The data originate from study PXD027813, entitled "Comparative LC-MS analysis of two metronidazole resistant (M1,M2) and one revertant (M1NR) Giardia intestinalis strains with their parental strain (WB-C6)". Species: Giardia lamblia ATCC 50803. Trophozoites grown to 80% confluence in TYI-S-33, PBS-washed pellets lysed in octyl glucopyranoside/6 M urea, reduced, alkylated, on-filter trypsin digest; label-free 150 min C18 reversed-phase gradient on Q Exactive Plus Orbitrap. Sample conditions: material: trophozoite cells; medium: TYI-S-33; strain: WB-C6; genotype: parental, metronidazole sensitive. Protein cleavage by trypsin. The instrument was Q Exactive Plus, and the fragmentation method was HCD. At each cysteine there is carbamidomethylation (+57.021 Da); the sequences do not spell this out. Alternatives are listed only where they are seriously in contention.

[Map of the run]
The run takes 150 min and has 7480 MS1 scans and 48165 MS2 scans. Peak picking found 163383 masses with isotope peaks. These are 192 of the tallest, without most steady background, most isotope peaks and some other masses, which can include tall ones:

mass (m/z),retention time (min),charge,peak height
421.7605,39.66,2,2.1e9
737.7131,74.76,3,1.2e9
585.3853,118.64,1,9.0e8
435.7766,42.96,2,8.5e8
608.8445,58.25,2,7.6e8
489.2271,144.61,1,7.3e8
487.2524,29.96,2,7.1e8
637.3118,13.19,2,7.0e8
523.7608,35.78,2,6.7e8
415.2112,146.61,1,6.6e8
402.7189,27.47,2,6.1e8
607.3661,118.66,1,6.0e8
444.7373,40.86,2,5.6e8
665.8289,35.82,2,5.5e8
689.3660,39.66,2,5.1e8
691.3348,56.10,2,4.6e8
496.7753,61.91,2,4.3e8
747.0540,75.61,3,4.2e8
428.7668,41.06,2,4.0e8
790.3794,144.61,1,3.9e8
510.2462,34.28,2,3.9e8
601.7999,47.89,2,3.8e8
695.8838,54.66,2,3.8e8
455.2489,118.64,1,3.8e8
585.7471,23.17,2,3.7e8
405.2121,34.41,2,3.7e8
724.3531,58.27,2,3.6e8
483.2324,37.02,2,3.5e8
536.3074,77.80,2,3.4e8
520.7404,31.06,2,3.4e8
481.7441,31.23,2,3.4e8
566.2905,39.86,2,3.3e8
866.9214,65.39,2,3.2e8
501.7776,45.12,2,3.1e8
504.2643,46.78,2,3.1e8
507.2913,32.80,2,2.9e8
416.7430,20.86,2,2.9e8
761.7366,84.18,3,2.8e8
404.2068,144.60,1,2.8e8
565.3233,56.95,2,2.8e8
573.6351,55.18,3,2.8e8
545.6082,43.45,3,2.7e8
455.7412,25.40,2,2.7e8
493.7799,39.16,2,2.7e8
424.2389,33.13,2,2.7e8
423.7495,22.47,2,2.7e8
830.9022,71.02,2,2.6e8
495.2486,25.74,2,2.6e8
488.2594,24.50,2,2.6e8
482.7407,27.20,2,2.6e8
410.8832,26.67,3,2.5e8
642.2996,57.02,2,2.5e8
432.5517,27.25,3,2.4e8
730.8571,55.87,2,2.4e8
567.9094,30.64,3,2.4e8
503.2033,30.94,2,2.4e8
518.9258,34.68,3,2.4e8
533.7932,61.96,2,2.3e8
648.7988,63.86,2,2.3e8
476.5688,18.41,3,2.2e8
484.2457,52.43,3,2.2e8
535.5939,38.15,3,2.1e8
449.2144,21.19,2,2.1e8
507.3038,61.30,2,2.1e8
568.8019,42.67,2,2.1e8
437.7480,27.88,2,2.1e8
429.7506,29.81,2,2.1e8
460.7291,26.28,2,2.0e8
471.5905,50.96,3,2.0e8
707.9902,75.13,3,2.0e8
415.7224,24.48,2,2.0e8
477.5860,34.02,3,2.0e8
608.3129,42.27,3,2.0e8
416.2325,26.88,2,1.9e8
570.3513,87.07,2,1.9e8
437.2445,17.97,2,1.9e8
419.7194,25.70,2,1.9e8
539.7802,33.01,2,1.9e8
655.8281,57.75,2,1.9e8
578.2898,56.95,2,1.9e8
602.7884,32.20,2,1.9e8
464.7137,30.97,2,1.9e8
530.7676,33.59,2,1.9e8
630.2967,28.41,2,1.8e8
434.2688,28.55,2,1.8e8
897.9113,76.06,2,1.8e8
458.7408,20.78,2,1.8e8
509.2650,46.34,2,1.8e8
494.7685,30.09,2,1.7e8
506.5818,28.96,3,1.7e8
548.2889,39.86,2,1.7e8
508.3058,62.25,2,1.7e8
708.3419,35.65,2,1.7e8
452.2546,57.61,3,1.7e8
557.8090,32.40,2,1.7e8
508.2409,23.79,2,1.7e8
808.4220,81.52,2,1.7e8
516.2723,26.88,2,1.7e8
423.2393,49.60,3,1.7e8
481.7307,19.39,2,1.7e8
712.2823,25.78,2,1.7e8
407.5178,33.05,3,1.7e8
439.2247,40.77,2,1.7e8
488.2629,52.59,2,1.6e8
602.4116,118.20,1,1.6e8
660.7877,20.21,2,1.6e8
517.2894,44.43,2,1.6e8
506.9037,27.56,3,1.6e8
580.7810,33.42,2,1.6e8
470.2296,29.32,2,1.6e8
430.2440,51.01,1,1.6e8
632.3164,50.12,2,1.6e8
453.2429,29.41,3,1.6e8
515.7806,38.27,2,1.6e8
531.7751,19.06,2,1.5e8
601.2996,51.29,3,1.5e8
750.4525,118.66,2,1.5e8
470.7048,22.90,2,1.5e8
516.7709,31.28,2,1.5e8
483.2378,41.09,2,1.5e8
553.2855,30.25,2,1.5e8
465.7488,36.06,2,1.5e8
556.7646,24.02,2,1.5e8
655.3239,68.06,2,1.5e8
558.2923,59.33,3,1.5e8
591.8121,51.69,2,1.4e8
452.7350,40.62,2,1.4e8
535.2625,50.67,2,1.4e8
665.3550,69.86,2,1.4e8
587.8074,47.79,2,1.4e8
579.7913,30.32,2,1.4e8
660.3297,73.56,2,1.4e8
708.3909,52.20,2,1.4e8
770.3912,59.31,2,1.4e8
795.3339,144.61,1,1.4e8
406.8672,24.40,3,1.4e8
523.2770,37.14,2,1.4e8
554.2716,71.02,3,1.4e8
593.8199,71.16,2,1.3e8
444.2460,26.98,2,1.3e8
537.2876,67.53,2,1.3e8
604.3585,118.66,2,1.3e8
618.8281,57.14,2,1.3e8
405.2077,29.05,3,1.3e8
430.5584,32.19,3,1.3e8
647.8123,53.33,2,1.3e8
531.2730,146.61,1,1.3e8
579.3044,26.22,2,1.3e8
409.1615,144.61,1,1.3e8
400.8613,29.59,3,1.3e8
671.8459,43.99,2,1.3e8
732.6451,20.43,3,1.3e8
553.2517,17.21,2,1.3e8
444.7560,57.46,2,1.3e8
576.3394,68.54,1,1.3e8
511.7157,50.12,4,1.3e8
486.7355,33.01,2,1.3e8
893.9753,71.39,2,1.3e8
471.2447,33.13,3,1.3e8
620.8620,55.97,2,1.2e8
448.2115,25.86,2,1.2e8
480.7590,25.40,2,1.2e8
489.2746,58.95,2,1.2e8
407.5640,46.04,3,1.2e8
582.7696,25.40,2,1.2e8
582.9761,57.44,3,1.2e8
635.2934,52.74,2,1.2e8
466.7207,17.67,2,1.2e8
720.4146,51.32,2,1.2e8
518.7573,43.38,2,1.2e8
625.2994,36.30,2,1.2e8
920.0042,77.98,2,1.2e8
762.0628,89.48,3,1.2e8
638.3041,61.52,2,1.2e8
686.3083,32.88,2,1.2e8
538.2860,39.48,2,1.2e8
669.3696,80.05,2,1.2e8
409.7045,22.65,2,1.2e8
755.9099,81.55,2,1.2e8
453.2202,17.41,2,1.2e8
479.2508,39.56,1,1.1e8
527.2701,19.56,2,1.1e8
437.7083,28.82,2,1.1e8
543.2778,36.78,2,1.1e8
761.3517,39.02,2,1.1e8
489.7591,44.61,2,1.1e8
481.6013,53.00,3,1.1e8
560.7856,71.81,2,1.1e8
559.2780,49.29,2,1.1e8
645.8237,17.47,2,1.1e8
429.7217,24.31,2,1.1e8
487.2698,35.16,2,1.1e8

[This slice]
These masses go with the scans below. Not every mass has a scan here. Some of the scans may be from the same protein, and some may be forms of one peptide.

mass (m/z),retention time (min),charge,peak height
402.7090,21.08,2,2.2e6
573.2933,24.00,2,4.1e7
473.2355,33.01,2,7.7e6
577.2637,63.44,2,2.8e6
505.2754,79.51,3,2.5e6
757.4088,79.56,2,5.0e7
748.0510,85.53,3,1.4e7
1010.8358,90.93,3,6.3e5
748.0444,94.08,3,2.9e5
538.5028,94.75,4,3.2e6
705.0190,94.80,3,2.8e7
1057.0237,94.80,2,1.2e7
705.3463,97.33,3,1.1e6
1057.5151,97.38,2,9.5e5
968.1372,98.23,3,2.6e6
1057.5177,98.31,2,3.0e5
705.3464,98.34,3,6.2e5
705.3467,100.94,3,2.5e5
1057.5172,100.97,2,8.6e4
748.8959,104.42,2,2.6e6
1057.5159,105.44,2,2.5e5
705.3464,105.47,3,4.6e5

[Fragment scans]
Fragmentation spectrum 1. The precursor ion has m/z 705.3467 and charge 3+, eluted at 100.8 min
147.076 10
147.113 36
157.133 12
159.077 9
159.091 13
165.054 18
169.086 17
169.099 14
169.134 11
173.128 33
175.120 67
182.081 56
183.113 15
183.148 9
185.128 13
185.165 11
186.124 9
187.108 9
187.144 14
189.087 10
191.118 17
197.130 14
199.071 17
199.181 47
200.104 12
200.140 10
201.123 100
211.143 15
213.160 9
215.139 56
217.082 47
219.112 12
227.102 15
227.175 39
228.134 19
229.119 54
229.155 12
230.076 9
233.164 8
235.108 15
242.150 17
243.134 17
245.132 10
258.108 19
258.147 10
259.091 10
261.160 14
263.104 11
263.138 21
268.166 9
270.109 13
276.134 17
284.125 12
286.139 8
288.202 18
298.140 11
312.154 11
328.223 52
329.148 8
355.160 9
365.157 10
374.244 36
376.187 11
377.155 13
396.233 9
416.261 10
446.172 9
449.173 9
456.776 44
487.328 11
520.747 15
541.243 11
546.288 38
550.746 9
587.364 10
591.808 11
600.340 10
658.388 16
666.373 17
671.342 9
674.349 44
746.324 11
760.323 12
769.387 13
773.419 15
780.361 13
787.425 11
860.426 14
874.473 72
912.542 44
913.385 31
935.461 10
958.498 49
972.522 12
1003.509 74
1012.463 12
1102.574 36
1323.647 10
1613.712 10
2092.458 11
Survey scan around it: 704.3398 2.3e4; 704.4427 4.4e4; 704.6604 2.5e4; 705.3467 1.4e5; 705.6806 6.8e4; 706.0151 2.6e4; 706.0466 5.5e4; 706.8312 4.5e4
Proposed peptide: N[+0.9840]TANDIDPAVVESLQEELR
Match probability: 0.95
Ion assignments: 175.12 -> y1, 288.20 -> y2, 546.29 -> y4, 674.35 -> y5, 787.43 -> y6, 874.47 -> y7, 1003.51 -> y8, 1102.57 -> y9, 217.08 -> b2, 913.39 -> b9, 1012.46 -> b10, 199.07 -> b2-H2O, 270.11 -> b3-H2O, 189.09 -> a2, 268.17 -> internal PAV, 284.13 -> internal DPA

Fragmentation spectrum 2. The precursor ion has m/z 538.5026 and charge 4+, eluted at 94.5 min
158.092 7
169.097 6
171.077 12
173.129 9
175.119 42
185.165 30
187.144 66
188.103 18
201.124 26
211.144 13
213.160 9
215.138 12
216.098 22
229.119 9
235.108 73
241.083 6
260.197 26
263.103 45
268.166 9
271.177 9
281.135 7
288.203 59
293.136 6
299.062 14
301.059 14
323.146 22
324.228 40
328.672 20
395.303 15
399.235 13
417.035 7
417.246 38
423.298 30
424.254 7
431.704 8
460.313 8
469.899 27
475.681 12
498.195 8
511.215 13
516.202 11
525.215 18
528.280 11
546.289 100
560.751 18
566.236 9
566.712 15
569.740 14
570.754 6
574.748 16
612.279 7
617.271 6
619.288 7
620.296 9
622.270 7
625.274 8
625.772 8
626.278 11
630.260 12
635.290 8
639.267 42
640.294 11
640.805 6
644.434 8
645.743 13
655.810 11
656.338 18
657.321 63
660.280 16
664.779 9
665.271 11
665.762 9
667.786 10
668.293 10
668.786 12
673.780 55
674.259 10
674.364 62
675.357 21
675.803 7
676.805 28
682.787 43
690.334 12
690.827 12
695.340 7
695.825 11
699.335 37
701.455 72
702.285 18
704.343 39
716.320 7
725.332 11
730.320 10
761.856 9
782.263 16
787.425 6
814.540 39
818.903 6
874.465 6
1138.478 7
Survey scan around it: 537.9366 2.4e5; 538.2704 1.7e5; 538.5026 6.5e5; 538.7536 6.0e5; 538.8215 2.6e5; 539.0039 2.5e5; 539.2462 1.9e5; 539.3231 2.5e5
Proposed peptide: no peptide assigned

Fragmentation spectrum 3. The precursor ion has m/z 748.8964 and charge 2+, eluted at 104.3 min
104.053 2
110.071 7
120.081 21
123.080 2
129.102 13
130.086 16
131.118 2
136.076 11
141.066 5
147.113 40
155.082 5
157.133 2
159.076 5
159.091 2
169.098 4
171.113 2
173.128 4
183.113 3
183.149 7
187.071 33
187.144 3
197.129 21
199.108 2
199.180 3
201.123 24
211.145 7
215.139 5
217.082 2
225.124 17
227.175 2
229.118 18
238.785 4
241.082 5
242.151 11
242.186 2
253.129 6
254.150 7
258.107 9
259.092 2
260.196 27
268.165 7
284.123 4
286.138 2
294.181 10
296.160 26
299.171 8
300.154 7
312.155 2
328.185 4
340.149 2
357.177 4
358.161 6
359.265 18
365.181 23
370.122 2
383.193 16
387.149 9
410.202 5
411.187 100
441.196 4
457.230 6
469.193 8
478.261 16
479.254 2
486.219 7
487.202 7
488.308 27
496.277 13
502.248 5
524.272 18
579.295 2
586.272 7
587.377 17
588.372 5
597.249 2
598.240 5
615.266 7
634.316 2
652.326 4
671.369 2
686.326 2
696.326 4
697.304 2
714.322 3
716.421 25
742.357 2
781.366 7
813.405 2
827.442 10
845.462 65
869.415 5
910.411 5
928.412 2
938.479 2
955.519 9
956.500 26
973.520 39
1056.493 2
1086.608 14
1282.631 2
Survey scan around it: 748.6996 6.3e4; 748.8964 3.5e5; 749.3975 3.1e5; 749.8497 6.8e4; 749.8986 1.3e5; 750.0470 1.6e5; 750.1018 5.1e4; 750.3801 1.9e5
Proposed peptide: [-17.0265]-QIADLQEEVEVLK
Match probability: 0.99
Ion assignments: 147.11 -> y1, 260.20 -> y2, 359.27 -> y3, 488.31 -> y4, 587.38 -> y5, 716.42 -> y6, 845.46 -> y7, 973.52 -> y8, 1086.61 -> y9, 225.12 -> b2, 296.16 -> b3, 411.19 -> b4, 524.27 -> b5, 652.33 -> b6, 781.37 -> b7, 910.41 -> b8, 129.10 -> y1-H2O, 130.09 -> y1-NH3, 242.19 -> y2-H2O, 956.50 -> y8-NH3, 478.26 -> y8-H2O^2, 634.32 -> b6-H2O, 197.13 -> a2, 268.17 -> a3, 383.19 -> a4, 496.28 -> a5, 159.08 -> internal AD-CO, 187.07 -> internal AD, 201.12 -> internal DL-CO, 229.12 -> internal DL, 241.08 -> internal EE-H2O, 242.15 -> internal LQ, 258.11 -> internal QE, 259.09 -> internal EE, 300.15 -> internal IAD, 328.19 -> internal VEV, 340.15 -> internal EEV-H2O, 357.18 -> internal DLQ, 358.16 -> internal EEV, 387.15 -> internal QEE, 457.23 -> internal EVEV, 486.22 -> internal DLQE, 487.20 -> internal EEVE

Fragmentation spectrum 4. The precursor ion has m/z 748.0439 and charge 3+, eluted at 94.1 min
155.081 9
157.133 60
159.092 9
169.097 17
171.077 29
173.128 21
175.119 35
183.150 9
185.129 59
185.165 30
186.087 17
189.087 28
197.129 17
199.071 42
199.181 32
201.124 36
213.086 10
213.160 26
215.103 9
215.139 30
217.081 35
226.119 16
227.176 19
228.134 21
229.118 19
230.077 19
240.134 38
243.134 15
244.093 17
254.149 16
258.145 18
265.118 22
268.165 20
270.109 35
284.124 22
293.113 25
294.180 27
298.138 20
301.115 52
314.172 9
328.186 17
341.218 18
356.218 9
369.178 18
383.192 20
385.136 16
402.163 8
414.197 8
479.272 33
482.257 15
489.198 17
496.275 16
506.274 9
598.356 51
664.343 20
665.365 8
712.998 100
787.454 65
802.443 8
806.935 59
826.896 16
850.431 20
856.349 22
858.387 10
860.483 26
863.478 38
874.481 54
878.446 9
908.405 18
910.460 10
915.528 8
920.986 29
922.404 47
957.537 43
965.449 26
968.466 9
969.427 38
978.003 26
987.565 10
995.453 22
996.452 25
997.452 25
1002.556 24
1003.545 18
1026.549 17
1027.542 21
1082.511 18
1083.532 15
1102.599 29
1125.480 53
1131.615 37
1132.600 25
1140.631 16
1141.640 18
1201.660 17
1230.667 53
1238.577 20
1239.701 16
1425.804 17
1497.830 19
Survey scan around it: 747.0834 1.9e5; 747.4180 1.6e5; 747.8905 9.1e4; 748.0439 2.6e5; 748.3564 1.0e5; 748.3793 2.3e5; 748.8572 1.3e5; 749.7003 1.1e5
Compared with scan 1, this peptide measures about 128.09 Da heavier. Shared peaks include that scan's b2. Moved by the same mass: scan 1's y5 to 802.44 (y6 here), y6 to 915.53 (y7 here), y7 to 1002.56 (y8 here), y8 to 1131.62 (y9 here), y9 to 1230.67 (y10 here).
Proposed peptide: N[+0.9840]TANDIDPAVVESLQEELRK
Match probability: 0.95
Ion assignments: 802.44 -> y6, 915.53 -> y7, 1002.56 -> y8, 1131.62 -> y9, 1230.67 -> y10, 665.37 -> y11^2, 1497.83 -> y13, 806.94 -> y14^2, 863.48 -> y15^2, 920.99 -> y16^2, 978.00 -> y17^2, 217.08 -> b2, 402.16 -> b4, 199.07 -> b2-H2O, 270.11 -> b3-H2O, 385.14 -> b4-NH3, 189.09 -> a2

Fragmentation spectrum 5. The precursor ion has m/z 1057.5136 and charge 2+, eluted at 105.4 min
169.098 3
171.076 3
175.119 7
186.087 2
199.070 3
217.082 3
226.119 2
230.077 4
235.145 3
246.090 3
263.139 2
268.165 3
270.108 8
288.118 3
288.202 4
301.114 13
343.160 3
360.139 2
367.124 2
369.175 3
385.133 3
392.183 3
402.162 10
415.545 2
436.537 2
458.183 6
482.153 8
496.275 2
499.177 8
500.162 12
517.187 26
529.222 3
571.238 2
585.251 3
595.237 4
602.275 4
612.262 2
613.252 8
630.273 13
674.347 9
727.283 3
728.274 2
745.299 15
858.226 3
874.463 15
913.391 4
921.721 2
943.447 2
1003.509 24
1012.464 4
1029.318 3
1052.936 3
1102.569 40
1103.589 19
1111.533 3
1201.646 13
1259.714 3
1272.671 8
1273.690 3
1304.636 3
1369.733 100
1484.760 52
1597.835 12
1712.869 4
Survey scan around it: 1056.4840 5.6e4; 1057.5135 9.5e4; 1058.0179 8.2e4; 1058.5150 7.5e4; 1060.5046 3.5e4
The same neutral mass as scan 1, at another charge, but 5 min later. Shared peaks include scan 1's b9, b10, y1, y2, y5, y7, y8 and y9.
Proposed peptide: N[+0.9840]TANDIDPAVVESLQEELR
Match probability: 0.95
Ion assignments: 175.12 -> y1, 288.20 -> y2, 674.35 -> y5, 874.46 -> y7, 1003.51 -> y8, 1102.57 -> y9, 1201.65 -> y10, 1272.67 -> y11, 1369.73 -> y12, 1484.76 -> y13, 1597.84 -> y14, 1712.87 -> y15, 217.08 -> b2, 288.12 -> b3, 402.16 -> b4, 517.19 -> b5, 630.27 -> b6, 745.30 -> b7, 913.39 -> b9, 1012.46 -> b10, 1111.53 -> b11, 199.07 -> b2-H2O, 270.11 -> b3-H2O, 385.13 -> b4-NH3, 499.18 -> b5-H2O, 500.16 -> b5-NH3, 612.26 -> b6-H2O, 613.25 -> b6-NH3, 727.28 -> b7-H2O, 728.27 -> b7-NH3, 602.28 -> a6, 169.10 -> internal PA, 186.09 -> internal AN, 230.08 -> internal ND, 268.17 -> internal PAV, 301.11 -> internal AND, 343.16 -> internal NDI, 496.28 -> internal PAVVE

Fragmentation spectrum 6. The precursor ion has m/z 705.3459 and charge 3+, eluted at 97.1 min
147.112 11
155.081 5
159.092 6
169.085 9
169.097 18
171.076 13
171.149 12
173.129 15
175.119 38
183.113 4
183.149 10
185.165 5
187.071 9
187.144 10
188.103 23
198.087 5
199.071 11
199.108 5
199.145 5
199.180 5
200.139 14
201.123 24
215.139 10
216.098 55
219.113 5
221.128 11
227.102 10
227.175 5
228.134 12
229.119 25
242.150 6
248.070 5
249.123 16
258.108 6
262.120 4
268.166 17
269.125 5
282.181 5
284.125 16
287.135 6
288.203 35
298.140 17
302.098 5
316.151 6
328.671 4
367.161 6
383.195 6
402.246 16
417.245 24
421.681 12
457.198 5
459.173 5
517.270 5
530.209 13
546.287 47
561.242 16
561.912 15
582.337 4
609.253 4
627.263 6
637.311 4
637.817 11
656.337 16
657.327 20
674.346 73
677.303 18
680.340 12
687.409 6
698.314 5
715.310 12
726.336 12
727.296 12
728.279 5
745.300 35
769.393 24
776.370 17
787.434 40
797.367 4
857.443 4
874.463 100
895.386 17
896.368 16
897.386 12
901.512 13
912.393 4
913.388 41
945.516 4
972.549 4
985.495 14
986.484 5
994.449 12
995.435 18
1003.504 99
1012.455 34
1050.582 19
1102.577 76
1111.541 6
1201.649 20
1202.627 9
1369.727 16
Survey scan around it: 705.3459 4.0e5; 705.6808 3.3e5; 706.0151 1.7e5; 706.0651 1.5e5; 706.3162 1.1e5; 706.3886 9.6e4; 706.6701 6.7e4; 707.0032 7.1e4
Same precursor as scan 1, but 4 min earlier. A modification may sit on another residue here, which would move the fragments between the two sites. Recurring here: that scan's y1, y2, y4, y5, y6, y7, y8 and y9.
Proposed peptide: NTAN[+0.9840]DIDPAVVESLQEELR
Match probability: 0.95
Ion assignments: 175.12 -> y1, 288.20 -> y2, 417.25 -> y3, 546.29 -> y4, 674.35 -> y5, 787.43 -> y6, 874.46 -> y7, 1003.50 -> y8, 1102.58 -> y9, 1201.65 -> y10, 1369.73 -> y12, 216.10 -> b2, 287.14 -> b3, 745.30 -> b7, 913.39 -> b9, 1012.46 -> b10, 656.34 -> y5-H2O, 657.33 -> y5-NH3, 328.67 -> y5-H2O^2, 857.44 -> y7-NH3, 985.50 -> y8-H2O, 986.48 -> y8-NH3, 198.09 -> b2-H2O, 199.07 -> b2-NH3, 269.13 -> b3-H2O, 727.30 -> b7-H2O, 728.28 -> b7-NH3, 895.39 -> b9-H2O, 896.37 -> b9-NH3, 994.45 -> b10-H2O, 995.44 -> b10-NH3, 188.10 -> a2, 169.10 -> internal PA, 171.15 -> internal VV-CO, 173.13 -> internal SL-CO, 183.11 -> internal SL-H2O, 187.07 -> internal AN[+0.9840], 199.15 -> internal VV, 201.12 -> internal SL, 229.12 -> internal DI, 242.15 -> internal LQ, 258.11 -> internal QE, 268.17 -> internal PAV, 284.13 -> internal DPA, 298.14 -> internal VES-H2O, 302.10 -> internal AN[+0.9840]D, 316.15 -> internal VES, 383.20 -> internal DPAV, 459.17 -> internal N[+0.9840]DID

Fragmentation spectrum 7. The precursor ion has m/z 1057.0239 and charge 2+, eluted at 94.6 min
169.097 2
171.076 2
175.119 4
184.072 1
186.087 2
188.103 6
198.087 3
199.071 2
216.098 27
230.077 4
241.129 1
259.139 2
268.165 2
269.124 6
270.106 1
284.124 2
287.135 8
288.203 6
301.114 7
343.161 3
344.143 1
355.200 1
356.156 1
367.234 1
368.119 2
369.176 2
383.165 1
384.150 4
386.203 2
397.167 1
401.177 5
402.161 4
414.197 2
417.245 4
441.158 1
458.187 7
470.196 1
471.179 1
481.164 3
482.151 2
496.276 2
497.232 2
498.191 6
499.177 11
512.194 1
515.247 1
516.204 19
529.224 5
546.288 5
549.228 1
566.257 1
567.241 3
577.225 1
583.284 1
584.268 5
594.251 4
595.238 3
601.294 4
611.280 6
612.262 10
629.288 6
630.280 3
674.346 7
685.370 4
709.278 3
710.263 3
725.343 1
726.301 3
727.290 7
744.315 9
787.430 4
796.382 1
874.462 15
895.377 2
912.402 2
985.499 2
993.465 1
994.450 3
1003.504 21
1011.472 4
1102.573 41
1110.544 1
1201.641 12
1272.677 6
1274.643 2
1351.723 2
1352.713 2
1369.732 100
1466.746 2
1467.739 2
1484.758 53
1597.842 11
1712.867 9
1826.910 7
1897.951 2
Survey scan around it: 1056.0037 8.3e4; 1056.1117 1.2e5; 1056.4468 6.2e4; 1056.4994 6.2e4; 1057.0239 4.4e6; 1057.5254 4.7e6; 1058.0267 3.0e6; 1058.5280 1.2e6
Relative to scan 5, this peptide measures about 0.98 Da lighter. Recurring here: scan 5's y8, y9, y10, y11, y12, y13, y14 and y15. Moved by the same mass: scan 5's b2 to 216.10, b3 to 287.14, b4 to 401.18, b5 to 516.20, b6 to 629.29.
Proposed peptide: NTANDIDPAVVESLQEELR
Match probability: 0.99
Ion assignments: 175.12 -> y1, 288.20 -> y2, 417.25 -> y3, 546.29 -> y4, 674.35 -> y5, 787.43 -> y6, 874.46 -> y7, 1003.50 -> y8, 1102.57 -> y9, 1201.64 -> y10, 1272.68 -> y11, 1369.73 -> y12, 685.37 -> y12^2, 1484.76 -> y13, 1597.84 -> y14, 1712.87 -> y15, 1826.91 -> y16, 1897.95 -> y17, 216.10 -> b2, 287.14 -> b3, 401.18 -> b4, 516.20 -> b5, 629.29 -> b6, 744.32 -> b7, 912.40 -> b9, 1011.47 -> b10, 1110.54 -> b11, 985.50 -> y8-H2O, 1351.72 -> y12-H2O, 1352.71 -> y12-NH3, 1466.75 -> y13-H2O, 1467.74 -> y13-NH3, 198.09 -> b2-H2O, 199.07 -> b2-NH3, 269.12 -> b3-H2O, 270.11 -> b3-NH3, 383.17 -> b4-H2O, 384.15 -> b4-NH3, 498.19 -> b5-H2O, 499.18 -> b5-NH3, 611.28 -> b6-H2O, 612.26 -> b6-NH3, 726.30 -> b7-H2O, 727.29 -> b7-NH3, 895.38 -> b9-NH3, 993.47 -> b10-H2O, 994.45 -> b10-NH3, 188.10 -> a2, 259.14 -> a3, 601.29 -> a6, 169.10 -> internal PA, 186.09 -> internal AN, 230.08 -> internal ND, 268.17 -> internal PAV, 284.12 -> internal DPA, 301.11 -> internal AND, 343.16 -> internal NDI, 344.14 -> internal DID, 367.23 -> internal PAVV, 402.16 -> internal TAND, 414.20 -> internal ANDI, 458.19 -> internal NDID, 496.28 -> internal PAVVE

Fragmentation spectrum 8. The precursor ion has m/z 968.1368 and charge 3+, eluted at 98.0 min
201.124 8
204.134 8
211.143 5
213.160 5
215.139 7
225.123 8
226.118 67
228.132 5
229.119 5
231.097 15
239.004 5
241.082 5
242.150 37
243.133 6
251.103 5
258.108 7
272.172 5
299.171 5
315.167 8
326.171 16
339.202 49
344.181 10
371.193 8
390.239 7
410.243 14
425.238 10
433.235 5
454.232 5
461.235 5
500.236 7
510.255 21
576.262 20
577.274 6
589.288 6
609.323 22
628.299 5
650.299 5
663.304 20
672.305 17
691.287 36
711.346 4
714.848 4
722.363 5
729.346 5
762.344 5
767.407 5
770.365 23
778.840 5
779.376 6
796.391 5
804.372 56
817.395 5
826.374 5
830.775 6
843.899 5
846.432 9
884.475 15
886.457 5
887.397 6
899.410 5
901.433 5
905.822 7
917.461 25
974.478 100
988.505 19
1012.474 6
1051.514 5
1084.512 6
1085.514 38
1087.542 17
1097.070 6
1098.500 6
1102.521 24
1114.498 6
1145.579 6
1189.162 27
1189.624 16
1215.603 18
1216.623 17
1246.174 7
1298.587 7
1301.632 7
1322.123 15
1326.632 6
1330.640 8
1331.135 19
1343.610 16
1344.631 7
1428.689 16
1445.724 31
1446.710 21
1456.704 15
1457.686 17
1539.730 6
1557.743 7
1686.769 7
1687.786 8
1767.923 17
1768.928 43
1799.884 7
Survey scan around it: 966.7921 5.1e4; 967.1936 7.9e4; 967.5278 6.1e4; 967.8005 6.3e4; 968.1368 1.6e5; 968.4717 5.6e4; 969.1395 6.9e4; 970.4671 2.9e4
Proposed peptide: LQEELDDRENTITELQGLLDDQEGK via the M+1 peak
Match probability: 0.99
Ion assignments: 204.13 -> y2, 461.24 -> y4, 576.26 -> y5, 691.29 -> y6, 804.37 -> y7, 917.46 -> y8, 974.48 -> y9, 1102.52 -> y10, 1215.60 -> y11, 1445.72 -> y13, 1087.54 -> y19^2, 1330.64 -> y23^2, 242.15 -> b2, 371.19 -> b3, 500.24 -> b4, 1343.61 -> b11, 672.31 -> b11^2, 1456.70 -> b12, 1557.74 -> b13, 779.38 -> b13^2, 1686.77 -> b14, 843.90 -> b14^2, 1799.88 -> b15, 315.17 -> y3-H2O, 1084.51 -> y10-H2O, 1085.51 -> y10-NH3, 1326.63 -> y12-H2O, 1428.69 -> y13-NH3, 714.85 -> y13-NH3^2, 1322.12 -> y23-NH3^2, 225.12 -> b2-NH3, 663.30 -> b11-H2O^2, 1539.73 -> b13-H2O, 770.37 -> b13-H2O^2, 1097.07 -> b19-H2O^2, 201.12 -> internal LD-CO, 215.14 -> internal TI, 229.12 -> internal LD, 231.10 -> internal TE, 243.13 -> internal EL, 258.11 -> internal QE, 299.17 -> internal LQG, 326.17 -> internal ITE-H2O, 344.18 -> internal ITE, 1331.14 -> y23^2+i, 1687.79 -> b14+i

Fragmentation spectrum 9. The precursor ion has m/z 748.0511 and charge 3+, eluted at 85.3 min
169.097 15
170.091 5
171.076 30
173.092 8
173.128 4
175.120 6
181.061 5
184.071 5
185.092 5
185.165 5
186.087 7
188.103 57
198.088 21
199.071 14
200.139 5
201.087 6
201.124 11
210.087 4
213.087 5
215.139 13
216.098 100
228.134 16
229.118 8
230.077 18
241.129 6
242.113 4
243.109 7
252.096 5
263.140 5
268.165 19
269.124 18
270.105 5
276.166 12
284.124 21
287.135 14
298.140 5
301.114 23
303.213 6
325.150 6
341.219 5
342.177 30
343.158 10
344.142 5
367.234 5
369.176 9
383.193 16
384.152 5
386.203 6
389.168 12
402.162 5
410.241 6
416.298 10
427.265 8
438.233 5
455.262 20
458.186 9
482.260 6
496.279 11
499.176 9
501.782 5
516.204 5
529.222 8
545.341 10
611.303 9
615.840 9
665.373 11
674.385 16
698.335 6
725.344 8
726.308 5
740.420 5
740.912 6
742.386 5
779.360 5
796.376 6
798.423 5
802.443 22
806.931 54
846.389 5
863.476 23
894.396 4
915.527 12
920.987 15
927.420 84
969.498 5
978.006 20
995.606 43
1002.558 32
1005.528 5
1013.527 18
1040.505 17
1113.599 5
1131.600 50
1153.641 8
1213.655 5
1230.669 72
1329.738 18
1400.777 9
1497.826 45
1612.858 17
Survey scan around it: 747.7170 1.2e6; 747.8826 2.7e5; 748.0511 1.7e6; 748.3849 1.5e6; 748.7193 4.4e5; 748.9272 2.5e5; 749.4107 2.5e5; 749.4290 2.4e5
Proposed peptide: NTANDIDPAVVESLQEELRK via the M+1 peak
Match probability: 0.99
Ion assignments: 303.21 -> y2, 416.30 -> y3, 545.34 -> y4, 674.39 -> y5, 802.44 -> y6, 915.53 -> y7, 1002.56 -> y8, 501.78 -> y8^2, 1131.60 -> y9, 1230.67 -> y10, 615.84 -> y10^2, 1329.74 -> y11, 665.37 -> y11^2, 1400.78 -> y12, 1497.83 -> y13, 1612.86 -> y14, 806.93 -> y14^2, 863.48 -> y15^2, 920.99 -> y16^2, 978.01 -> y17^2, 1013.53 -> y18^2, 216.10 -> b2, 287.14 -> b3, 516.20 -> b5, 200.14 -> y3-NH3^2, 1113.60 -> y9-H2O, 798.42 -> y14-NH3^2, 969.50 -> y17-NH3^2, 198.09 -> b2-H2O, 199.07 -> b2-NH3, 269.12 -> b3-H2O, 384.15 -> b4-NH3, 499.18 -> b5-NH3, 726.31 -> b7-H2O, 894.40 -> b9-H2O, 188.10 -> a2, 169.10 -> internal PA, 173.09 -> internal TA, 173.13 -> internal SL-CO, 185.09 -> internal DP-CO, 186.09 -> internal AN, 201.12 -> internal SL, 213.09 -> internal DP, 229.12 -> internal DI, 230.08 -> internal ND, 268.17 -> internal PAV, 284.12 -> internal DPA, 301.11 -> internal AND, 367.23 -> internal PAVV, 383.19 -> internal DPAV, 402.16 -> internal TAND, 458.19 -> internal NDID, 496.28 -> internal PAVVE

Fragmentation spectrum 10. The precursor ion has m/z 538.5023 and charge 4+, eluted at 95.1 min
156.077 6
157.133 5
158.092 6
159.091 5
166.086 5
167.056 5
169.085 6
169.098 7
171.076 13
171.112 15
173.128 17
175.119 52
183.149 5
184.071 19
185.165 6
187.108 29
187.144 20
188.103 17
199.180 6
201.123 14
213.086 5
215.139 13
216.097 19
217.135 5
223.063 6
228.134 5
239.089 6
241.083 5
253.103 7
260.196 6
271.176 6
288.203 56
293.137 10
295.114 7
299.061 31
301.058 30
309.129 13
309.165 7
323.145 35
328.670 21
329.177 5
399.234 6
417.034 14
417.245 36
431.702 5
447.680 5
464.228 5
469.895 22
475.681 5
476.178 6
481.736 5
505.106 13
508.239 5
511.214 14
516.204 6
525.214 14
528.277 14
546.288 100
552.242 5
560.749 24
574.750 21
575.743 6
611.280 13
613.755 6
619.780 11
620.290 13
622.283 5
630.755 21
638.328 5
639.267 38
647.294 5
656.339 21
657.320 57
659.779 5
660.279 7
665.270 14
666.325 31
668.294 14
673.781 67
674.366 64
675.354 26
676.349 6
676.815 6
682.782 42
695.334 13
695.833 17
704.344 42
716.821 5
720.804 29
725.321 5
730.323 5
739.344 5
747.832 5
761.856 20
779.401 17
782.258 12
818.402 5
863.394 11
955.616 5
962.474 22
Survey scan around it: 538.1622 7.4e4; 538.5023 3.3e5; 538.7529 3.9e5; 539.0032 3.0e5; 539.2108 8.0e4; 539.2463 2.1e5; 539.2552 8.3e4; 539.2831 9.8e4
Proposed peptide: NTANDIDPAVVESLQEELR, carrying a calcium ion in place of two protons (+37.947 Da) at an undetermined site
Match probability: 0.40
Ion assignments: 175.12 -> y1, 288.20 -> y2, 417.25 -> y3, 546.29 -> y4, 761.86 -> y13^2, 818.40 -> y14^2, 216.10 -> b2, 516.20 -> b5, 782.26 -> b7, 158.09 -> y1-NH3, 271.18 -> y2-NH3, 399.23 -> y3-H2O, 528.28 -> y4-H2O, 656.34 -> y5-H2O, 657.32 -> y5-NH3, 328.67 -> y5-H2O^2, 611.28 -> b6-H2O, 188.10 -> a2

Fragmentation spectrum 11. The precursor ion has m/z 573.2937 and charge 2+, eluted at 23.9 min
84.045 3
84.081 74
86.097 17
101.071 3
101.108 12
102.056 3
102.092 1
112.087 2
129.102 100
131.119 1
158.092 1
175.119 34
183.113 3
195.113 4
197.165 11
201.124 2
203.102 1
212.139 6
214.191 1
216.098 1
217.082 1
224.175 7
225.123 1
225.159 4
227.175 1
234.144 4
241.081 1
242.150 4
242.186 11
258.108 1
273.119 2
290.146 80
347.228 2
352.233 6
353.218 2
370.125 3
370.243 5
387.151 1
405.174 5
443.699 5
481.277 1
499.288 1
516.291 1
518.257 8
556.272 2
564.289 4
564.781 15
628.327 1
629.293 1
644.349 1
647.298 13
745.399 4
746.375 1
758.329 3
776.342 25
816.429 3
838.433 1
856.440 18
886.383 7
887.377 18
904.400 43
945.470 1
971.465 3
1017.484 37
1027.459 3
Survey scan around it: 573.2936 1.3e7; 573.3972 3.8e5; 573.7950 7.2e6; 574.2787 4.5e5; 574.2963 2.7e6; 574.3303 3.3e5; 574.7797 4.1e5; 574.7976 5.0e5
Proposed peptide: KLQEELDDR
Match probability: 0.99
Ion assignments: 175.12 -> y1, 290.15 -> y2, 405.17 -> y3, 518.26 -> y4, 647.30 -> y5, 776.34 -> y6, 904.40 -> y7, 1017.48 -> y8, 242.19 -> b2, 370.24 -> b3, 499.29 -> b4, 628.33 -> b5, 856.44 -> b7, 971.47 -> b8, 158.09 -> y1-NH3, 273.12 -> y2-NH3, 629.29 -> y5-H2O, 758.33 -> y6-H2O, 886.38 -> y7-H2O, 887.38 -> y7-NH3, 443.70 -> y7-H2O^2, 224.18 -> b2-H2O, 225.16 -> b2-NH3, 352.23 -> b3-H2O, 353.22 -> b3-NH3, 481.28 -> b4-H2O, 838.43 -> b7-H2O, 101.11 -> a1, 214.19 -> a2, 564.29 -> precursor-H2O^2, 564.78 -> precursor-NH3^2, 242.15 -> internal LQ, 258.11 -> internal QE, 387.15 -> internal QEE, 84.05 -> imm(E-H2O), 84.08 -> imm(K-NH3), 86.10 -> imm(L/I), 101.07 -> imm(Q), 102.06 -> imm(E), 112.09 -> imm(R-NH3)

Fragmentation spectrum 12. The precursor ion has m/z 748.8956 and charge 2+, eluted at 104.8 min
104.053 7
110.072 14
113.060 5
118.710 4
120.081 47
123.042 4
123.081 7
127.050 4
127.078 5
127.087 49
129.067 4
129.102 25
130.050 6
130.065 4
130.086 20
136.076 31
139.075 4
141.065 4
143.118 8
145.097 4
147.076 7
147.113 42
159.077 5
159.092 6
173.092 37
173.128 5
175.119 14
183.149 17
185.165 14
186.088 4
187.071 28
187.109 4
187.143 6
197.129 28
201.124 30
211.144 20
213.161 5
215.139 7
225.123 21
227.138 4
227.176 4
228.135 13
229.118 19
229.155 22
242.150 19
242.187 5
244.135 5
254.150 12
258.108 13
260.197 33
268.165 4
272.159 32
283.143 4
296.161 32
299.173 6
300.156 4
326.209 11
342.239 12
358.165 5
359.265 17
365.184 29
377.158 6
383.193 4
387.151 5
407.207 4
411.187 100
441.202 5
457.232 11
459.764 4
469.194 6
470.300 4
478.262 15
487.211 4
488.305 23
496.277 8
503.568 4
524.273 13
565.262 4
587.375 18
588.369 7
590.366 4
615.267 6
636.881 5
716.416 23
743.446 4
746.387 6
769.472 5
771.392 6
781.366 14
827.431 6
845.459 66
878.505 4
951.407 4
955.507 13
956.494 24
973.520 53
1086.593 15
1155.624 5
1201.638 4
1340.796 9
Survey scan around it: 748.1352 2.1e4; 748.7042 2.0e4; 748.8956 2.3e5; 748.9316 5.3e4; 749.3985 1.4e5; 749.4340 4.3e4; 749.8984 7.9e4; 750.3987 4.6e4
The same precursor as scan 3. Recurring here: that scan's y2, y3, y4, y5, y6, y7, y8 and y9.
Proposed peptide: [-17.0265]-QIADLQEEVEVLK
Match probability: 0.99
Ion assignments: 147.11 -> y1, 260.20 -> y2, 359.27 -> y3, 488.31 -> y4, 587.38 -> y5, 716.42 -> y6, 845.46 -> y7, 973.52 -> y8, 1086.59 -> y9, 1201.64 -> y10, 225.12 -> b2, 296.16 -> b3, 411.19 -> b4, 524.27 -> b5, 781.37 -> b7, 129.10 -> y1-H2O, 130.09 -> y1-NH3, 242.19 -> y2-H2O, 342.24 -> y3-NH3, 470.30 -> y4-H2O, 955.51 -> y8-H2O, 956.49 -> y8-NH3, 478.26 -> y8-H2O^2, 197.13 -> a2, 268.17 -> a3, 383.19 -> a4, 496.28 -> a5, 159.08 -> internal AD-CO, 185.17 -> internal VL-CO, 187.07 -> internal AD, 201.12 -> internal DL-CO, 213.16 -> internal VL, 229.12 -> internal DL, 242.15 -> internal LQ, 258.11 -> internal QE, 300.16 -> internal IAD, 387.15 -> internal QEE, 457.23 -> internal EVEV

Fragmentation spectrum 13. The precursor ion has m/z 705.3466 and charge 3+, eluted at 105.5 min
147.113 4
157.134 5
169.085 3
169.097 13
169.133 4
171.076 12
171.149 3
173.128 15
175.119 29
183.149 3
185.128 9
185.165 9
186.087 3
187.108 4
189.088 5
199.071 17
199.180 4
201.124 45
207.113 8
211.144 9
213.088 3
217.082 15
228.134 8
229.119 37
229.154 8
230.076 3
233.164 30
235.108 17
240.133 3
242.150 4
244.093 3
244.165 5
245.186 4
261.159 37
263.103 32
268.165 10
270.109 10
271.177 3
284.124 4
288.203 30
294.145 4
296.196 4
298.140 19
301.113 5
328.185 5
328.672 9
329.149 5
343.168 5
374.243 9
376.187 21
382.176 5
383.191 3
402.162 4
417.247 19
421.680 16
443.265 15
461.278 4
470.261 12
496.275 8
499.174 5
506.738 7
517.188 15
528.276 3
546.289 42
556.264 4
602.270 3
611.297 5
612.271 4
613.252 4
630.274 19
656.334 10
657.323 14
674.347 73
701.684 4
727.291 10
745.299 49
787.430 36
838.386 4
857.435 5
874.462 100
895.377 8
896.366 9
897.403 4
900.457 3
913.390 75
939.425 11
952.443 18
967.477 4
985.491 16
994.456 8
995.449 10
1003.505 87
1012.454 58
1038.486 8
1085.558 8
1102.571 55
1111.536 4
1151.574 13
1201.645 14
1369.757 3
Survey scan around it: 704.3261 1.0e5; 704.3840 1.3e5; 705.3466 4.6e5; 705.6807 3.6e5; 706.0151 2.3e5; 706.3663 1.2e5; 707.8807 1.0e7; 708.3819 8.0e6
Same precursor as scan 1, but 5 min later. Recurring here: that scan's y1, y2, y4, y5, y6, y7, y8 and y9.
Proposed peptide: N[+0.9840]TANDIDPAVVESLQEELR
Match probability: 0.99
Ion assignments: 175.12 -> y1, 288.20 -> y2, 417.25 -> y3, 546.29 -> y4, 674.35 -> y5, 787.43 -> y6, 874.46 -> y7, 1003.51 -> y8, 1102.57 -> y9, 1201.65 -> y10, 217.08 -> b2, 402.16 -> b4, 517.19 -> b5, 630.27 -> b6, 745.30 -> b7, 913.39 -> b9, 1012.45 -> b10, 1111.54 -> b11, 271.18 -> y2-NH3, 528.28 -> y4-H2O, 656.33 -> y5-H2O, 657.32 -> y5-NH3, 328.67 -> y5-H2O^2, 857.44 -> y7-NH3, 985.49 -> y8-H2O, 199.07 -> b2-H2O, 270.11 -> b3-H2O, 499.17 -> b5-H2O, 613.25 -> b6-NH3, 727.29 -> b7-H2O, 895.38 -> b9-H2O, 896.37 -> b9-NH3, 994.46 -> b10-H2O, 189.09 -> a2, 169.10 -> internal PA, 173.13 -> internal SL-CO, 186.09 -> internal AN, 201.12 -> internal SL, 213.09 -> internal DP, 229.12 -> internal DI, 230.08 -> internal ND, 242.15 -> internal LQ, 268.17 -> internal PAV, 284.12 -> internal DPA, 301.11 -> internal AND, 328.19 -> internal VVE, 383.19 -> internal DPAV, 496.28 -> internal PAVVE

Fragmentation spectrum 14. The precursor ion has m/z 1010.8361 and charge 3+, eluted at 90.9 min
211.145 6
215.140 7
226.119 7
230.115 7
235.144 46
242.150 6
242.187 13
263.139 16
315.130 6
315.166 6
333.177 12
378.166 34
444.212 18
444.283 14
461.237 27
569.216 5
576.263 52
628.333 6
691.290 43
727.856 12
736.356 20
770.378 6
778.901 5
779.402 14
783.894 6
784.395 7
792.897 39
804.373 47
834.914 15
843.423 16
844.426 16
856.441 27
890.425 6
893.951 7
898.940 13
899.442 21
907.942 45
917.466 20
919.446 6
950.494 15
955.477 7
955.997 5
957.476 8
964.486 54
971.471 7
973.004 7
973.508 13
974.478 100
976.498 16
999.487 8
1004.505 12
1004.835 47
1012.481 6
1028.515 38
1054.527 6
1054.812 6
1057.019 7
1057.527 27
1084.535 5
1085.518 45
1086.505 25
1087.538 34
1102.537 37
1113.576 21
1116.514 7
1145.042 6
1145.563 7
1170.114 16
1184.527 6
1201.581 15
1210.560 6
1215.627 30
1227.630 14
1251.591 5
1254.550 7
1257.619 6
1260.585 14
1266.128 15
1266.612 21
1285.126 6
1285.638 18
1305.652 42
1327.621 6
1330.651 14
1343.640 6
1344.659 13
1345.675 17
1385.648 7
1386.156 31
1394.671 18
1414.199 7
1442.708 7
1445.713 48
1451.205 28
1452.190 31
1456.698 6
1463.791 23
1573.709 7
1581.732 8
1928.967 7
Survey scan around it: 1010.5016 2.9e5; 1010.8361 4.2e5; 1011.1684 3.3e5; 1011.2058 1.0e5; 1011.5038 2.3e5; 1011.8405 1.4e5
Proposed peptide: KLQEELDDRENTITELQGLLDDQEGK via the M+1 peak
Match probability: 0.99
Ion assignments: 333.18 -> y3, 461.24 -> y4, 576.26 -> y5, 691.29 -> y6, 804.37 -> y7, 917.47 -> y8, 974.48 -> y9, 1102.54 -> y10, 1215.63 -> y11, 1344.66 -> y12, 1445.71 -> y13, 1087.54 -> y19^2, 1145.04 -> y20^2, 1201.58 -> y21^2, 1266.13 -> y22^2, 1330.65 -> y23^2, 1394.67 -> y24^2, 1451.21 -> y25^2, 242.19 -> b2, 628.33 -> b5, 856.44 -> b7, 971.47 -> b8, 736.36 -> b12^2, 792.90 -> b13^2, 843.42 -> b14^2, 907.94 -> b15^2, 964.49 -> b16^2, 1028.52 -> b17^2, 1057.02 -> b18^2, 1113.58 -> b19^2, 1170.11 -> b20^2, 1227.63 -> b21^2, 1285.13 -> b22^2, 315.17 -> y3-H2O, 444.21 -> y4-NH3, 899.44 -> y8-H2O, 1084.54 -> y10-H2O, 1085.52 -> y10-NH3, 1327.62 -> y12-NH3, 1385.65 -> y24-H2O^2, 1386.16 -> y24-NH3^2, 1442.71 -> y25-NH3^2, 783.89 -> b13-H2O^2, 784.40 -> b13-NH3^2, 834.91 -> b14-NH3^2, 898.94 -> b15-H2O^2, 955.48 -> b16-H2O^2, 1004.51 -> precursor-H2O^3, 1004.84 -> precursor-NH3^3, 215.14 -> internal TI, 242.15 -> internal LQ, 315.13 -> internal QEG, 1057.53 -> b18^2+i, 1285.64 -> b22^2+i

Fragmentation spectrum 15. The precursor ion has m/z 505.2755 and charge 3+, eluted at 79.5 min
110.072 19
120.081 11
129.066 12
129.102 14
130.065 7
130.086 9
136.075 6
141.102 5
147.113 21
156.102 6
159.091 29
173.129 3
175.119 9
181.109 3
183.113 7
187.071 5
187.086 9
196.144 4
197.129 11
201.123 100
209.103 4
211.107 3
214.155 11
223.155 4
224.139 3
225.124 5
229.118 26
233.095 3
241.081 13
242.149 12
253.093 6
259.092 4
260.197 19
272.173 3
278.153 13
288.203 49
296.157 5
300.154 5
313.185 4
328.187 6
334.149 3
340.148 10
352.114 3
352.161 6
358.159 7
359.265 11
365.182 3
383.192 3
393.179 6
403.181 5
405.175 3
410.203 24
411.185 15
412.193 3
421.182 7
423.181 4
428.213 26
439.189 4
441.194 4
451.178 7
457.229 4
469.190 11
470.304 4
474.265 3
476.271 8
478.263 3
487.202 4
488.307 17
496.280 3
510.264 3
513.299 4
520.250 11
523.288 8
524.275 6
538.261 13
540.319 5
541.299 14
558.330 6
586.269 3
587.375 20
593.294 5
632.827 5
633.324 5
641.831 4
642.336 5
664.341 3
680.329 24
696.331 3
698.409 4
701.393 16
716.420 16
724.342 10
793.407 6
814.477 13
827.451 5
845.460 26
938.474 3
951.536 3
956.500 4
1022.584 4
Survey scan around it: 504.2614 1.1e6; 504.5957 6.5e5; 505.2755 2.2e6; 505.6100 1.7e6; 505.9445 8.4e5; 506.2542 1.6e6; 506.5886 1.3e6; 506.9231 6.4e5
Against scan 3, the neutral mass is about 17.03 Da heavier. The peaks in common include scan 3's y1, y2, y3, y4, y5, y6 and y7. Shifted by that mass: scan 3's b2 to 242.15, b3 to 313.19, b4 to 428.21, b5 to 541.30.
Proposed peptide: QIADLQEEVEVLK
Match probability: 0.99
Ion assignments: 147.11 -> y1, 260.20 -> y2, 359.27 -> y3, 488.31 -> y4, 587.38 -> y5, 716.42 -> y6, 845.46 -> y7, 242.15 -> b2, 313.19 -> b3, 428.21 -> b4, 541.30 -> b5, 129.10 -> y1-H2O, 130.09 -> y1-NH3, 698.41 -> y6-H2O, 827.45 -> y7-H2O, 956.50 -> y8-NH3, 478.26 -> y8-H2O^2, 224.14 -> b2-H2O, 225.12 -> b2-NH3, 296.16 -> b3-NH3, 410.20 -> b4-H2O, 411.19 -> b4-NH3, 523.29 -> b5-H2O, 524.28 -> b5-NH3, 214.16 -> a2, 513.30 -> a5, 300.15 -> internal IAD, 328.19 -> internal VEV, 340.15 -> internal EEV-H2O, 358.16 -> internal EEV, 457.23 -> internal EVEV, 487.20 -> internal EEVE

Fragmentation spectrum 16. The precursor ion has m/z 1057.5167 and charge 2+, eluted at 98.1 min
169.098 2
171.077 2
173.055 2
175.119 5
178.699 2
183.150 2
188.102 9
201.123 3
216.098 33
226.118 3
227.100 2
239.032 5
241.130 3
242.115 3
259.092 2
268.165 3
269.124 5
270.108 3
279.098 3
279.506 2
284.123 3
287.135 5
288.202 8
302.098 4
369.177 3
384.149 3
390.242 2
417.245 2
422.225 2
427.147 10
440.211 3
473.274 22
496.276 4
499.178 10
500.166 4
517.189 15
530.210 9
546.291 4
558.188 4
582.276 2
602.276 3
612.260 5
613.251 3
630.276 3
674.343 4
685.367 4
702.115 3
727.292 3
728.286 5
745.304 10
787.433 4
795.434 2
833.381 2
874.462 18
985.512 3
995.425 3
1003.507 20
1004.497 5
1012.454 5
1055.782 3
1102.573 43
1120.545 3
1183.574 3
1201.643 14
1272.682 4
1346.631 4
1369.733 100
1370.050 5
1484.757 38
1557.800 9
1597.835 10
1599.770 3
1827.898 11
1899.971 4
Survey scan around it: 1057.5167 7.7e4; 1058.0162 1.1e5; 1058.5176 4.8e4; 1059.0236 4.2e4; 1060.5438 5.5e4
Same neutral mass as scan 1, at another charge, but 3 min earlier. A modification may sit on another residue here, which would move the fragments between the two sites. Recurring here: scan 1's y1, y2, y4, y5, y6, y7, y8 and y9.
Proposed peptide: NTAN[+0.9840]DIDPAVVESLQEELR
Match probability: 0.95
Ion assignments: 175.12 -> y1, 288.20 -> y2, 417.25 -> y3, 546.29 -> y4, 674.34 -> y5, 787.43 -> y6, 874.46 -> y7, 1003.51 -> y8, 1102.57 -> y9, 1201.64 -> y10, 1272.68 -> y11, 1369.73 -> y12, 685.37 -> y12^2, 1484.76 -> y13, 1597.84 -> y14, 1827.90 -> y16, 216.10 -> b2, 287.14 -> b3, 517.19 -> b5, 630.28 -> b6, 745.30 -> b7, 1012.45 -> b10, 269.12 -> b3-H2O, 270.11 -> b3-NH3, 384.15 -> b4-H2O, 499.18 -> b5-H2O, 500.17 -> b5-NH3, 612.26 -> b6-H2O, 613.25 -> b6-NH3, 727.29 -> b7-H2O, 995.43 -> b10-NH3, 188.10 -> a2, 602.28 -> a6, 169.10 -> internal PA, 201.12 -> internal SL, 259.09 -> internal EE, 268.17 -> internal PAV, 284.12 -> internal DPA, 302.10 -> internal AN[+0.9840]D, 496.28 -> internal PAVVE

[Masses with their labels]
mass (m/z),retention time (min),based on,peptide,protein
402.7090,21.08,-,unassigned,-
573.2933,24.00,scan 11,KLQEELDDR,Axoneme-associated protein GASP-180 (A0A644EY22)
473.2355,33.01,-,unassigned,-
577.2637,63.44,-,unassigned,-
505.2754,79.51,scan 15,QIADLQEEVEVLK,Axoneme-associated protein GASP-180 (A0A644EY22)
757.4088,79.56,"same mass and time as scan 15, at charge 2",QIADLQEEVEVLK,Axoneme-associated protein GASP-180 (A0A644EY22)
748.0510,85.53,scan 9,NTANDIDPAVVESLQEELRK via the M+1 peak,Axoneme-associated protein GASP-180 (A0A644EY22)
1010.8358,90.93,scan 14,KLQEELDDRENTITELQGLLDDQEGK via the M+1 peak,Axoneme-associated protein GASP-180 (A0A644EY22)
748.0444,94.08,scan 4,N[+0.9840]TANDIDPAVVESLQEELRK,Axoneme-associated protein GASP-180 (A0A644EY22)
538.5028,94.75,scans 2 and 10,"NTANDIDPAVVESLQEELR plus a calcium ion in place of two protons (+37.947 Da), site not determined (only a guess)","Axoneme-associated protein GASP-180 (A0A644EY22), if the peptide is right"
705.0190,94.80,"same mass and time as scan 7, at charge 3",NTANDIDPAVVESLQEELR,Axoneme-associated protein GASP-180 (A0A644EY22)
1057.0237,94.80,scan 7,NTANDIDPAVVESLQEELR,Axoneme-associated protein GASP-180 (A0A644EY22)
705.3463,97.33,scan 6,NTAN[+0.9840]DIDPAVVESLQEELR,Axoneme-associated protein GASP-180 (A0A644EY22)
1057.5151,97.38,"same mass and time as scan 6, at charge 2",NTAN[+0.9840]DIDPAVVESLQEELR,Axoneme-associated protein GASP-180 (A0A644EY22)
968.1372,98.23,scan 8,LQEELDDRENTITELQGLLDDQEGK via the M+1 peak,Axoneme-associated protein GASP-180 (A0A644EY22)
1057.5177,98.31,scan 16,NTAN[+0.9840]DIDPAVVESLQEELR,Axoneme-associated protein GASP-180 (A0A644EY22)
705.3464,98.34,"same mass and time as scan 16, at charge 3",NTAN[+0.9840]DIDPAVVESLQEELR,Axoneme-associated protein GASP-180 (A0A644EY22)
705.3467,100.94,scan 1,N[+0.9840]TANDIDPAVVESLQEELR,Axoneme-associated protein GASP-180 (A0A644EY22)
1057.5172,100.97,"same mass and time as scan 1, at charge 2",N[+0.9840]TANDIDPAVVESLQEELR,Axoneme-associated protein GASP-180 (A0A644EY22)
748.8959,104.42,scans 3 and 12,[-17.0265]-QIADLQEEVEVLK,Axoneme-associated protein GASP-180 (A0A644EY22)
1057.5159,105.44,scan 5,N[+0.9840]TANDIDPAVVESLQEELR,Axoneme-associated protein GASP-180 (A0A644EY22)
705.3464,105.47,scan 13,N[+0.9840]TANDIDPAVVESLQEELR,Axoneme-associated protein GASP-180 (A0A644EY22)

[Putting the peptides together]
- Scans 1, 3, 4, 5, 6, 7, 8, 9, 11, 12, 13, 14, 15 and 16: 6 peptides of Axoneme-associated protein GASP-180 (GL50803_0061565, A0A644EY22). These scans cover residues 1470-1527 of its 1627 residues. Scan 10 may belong here too.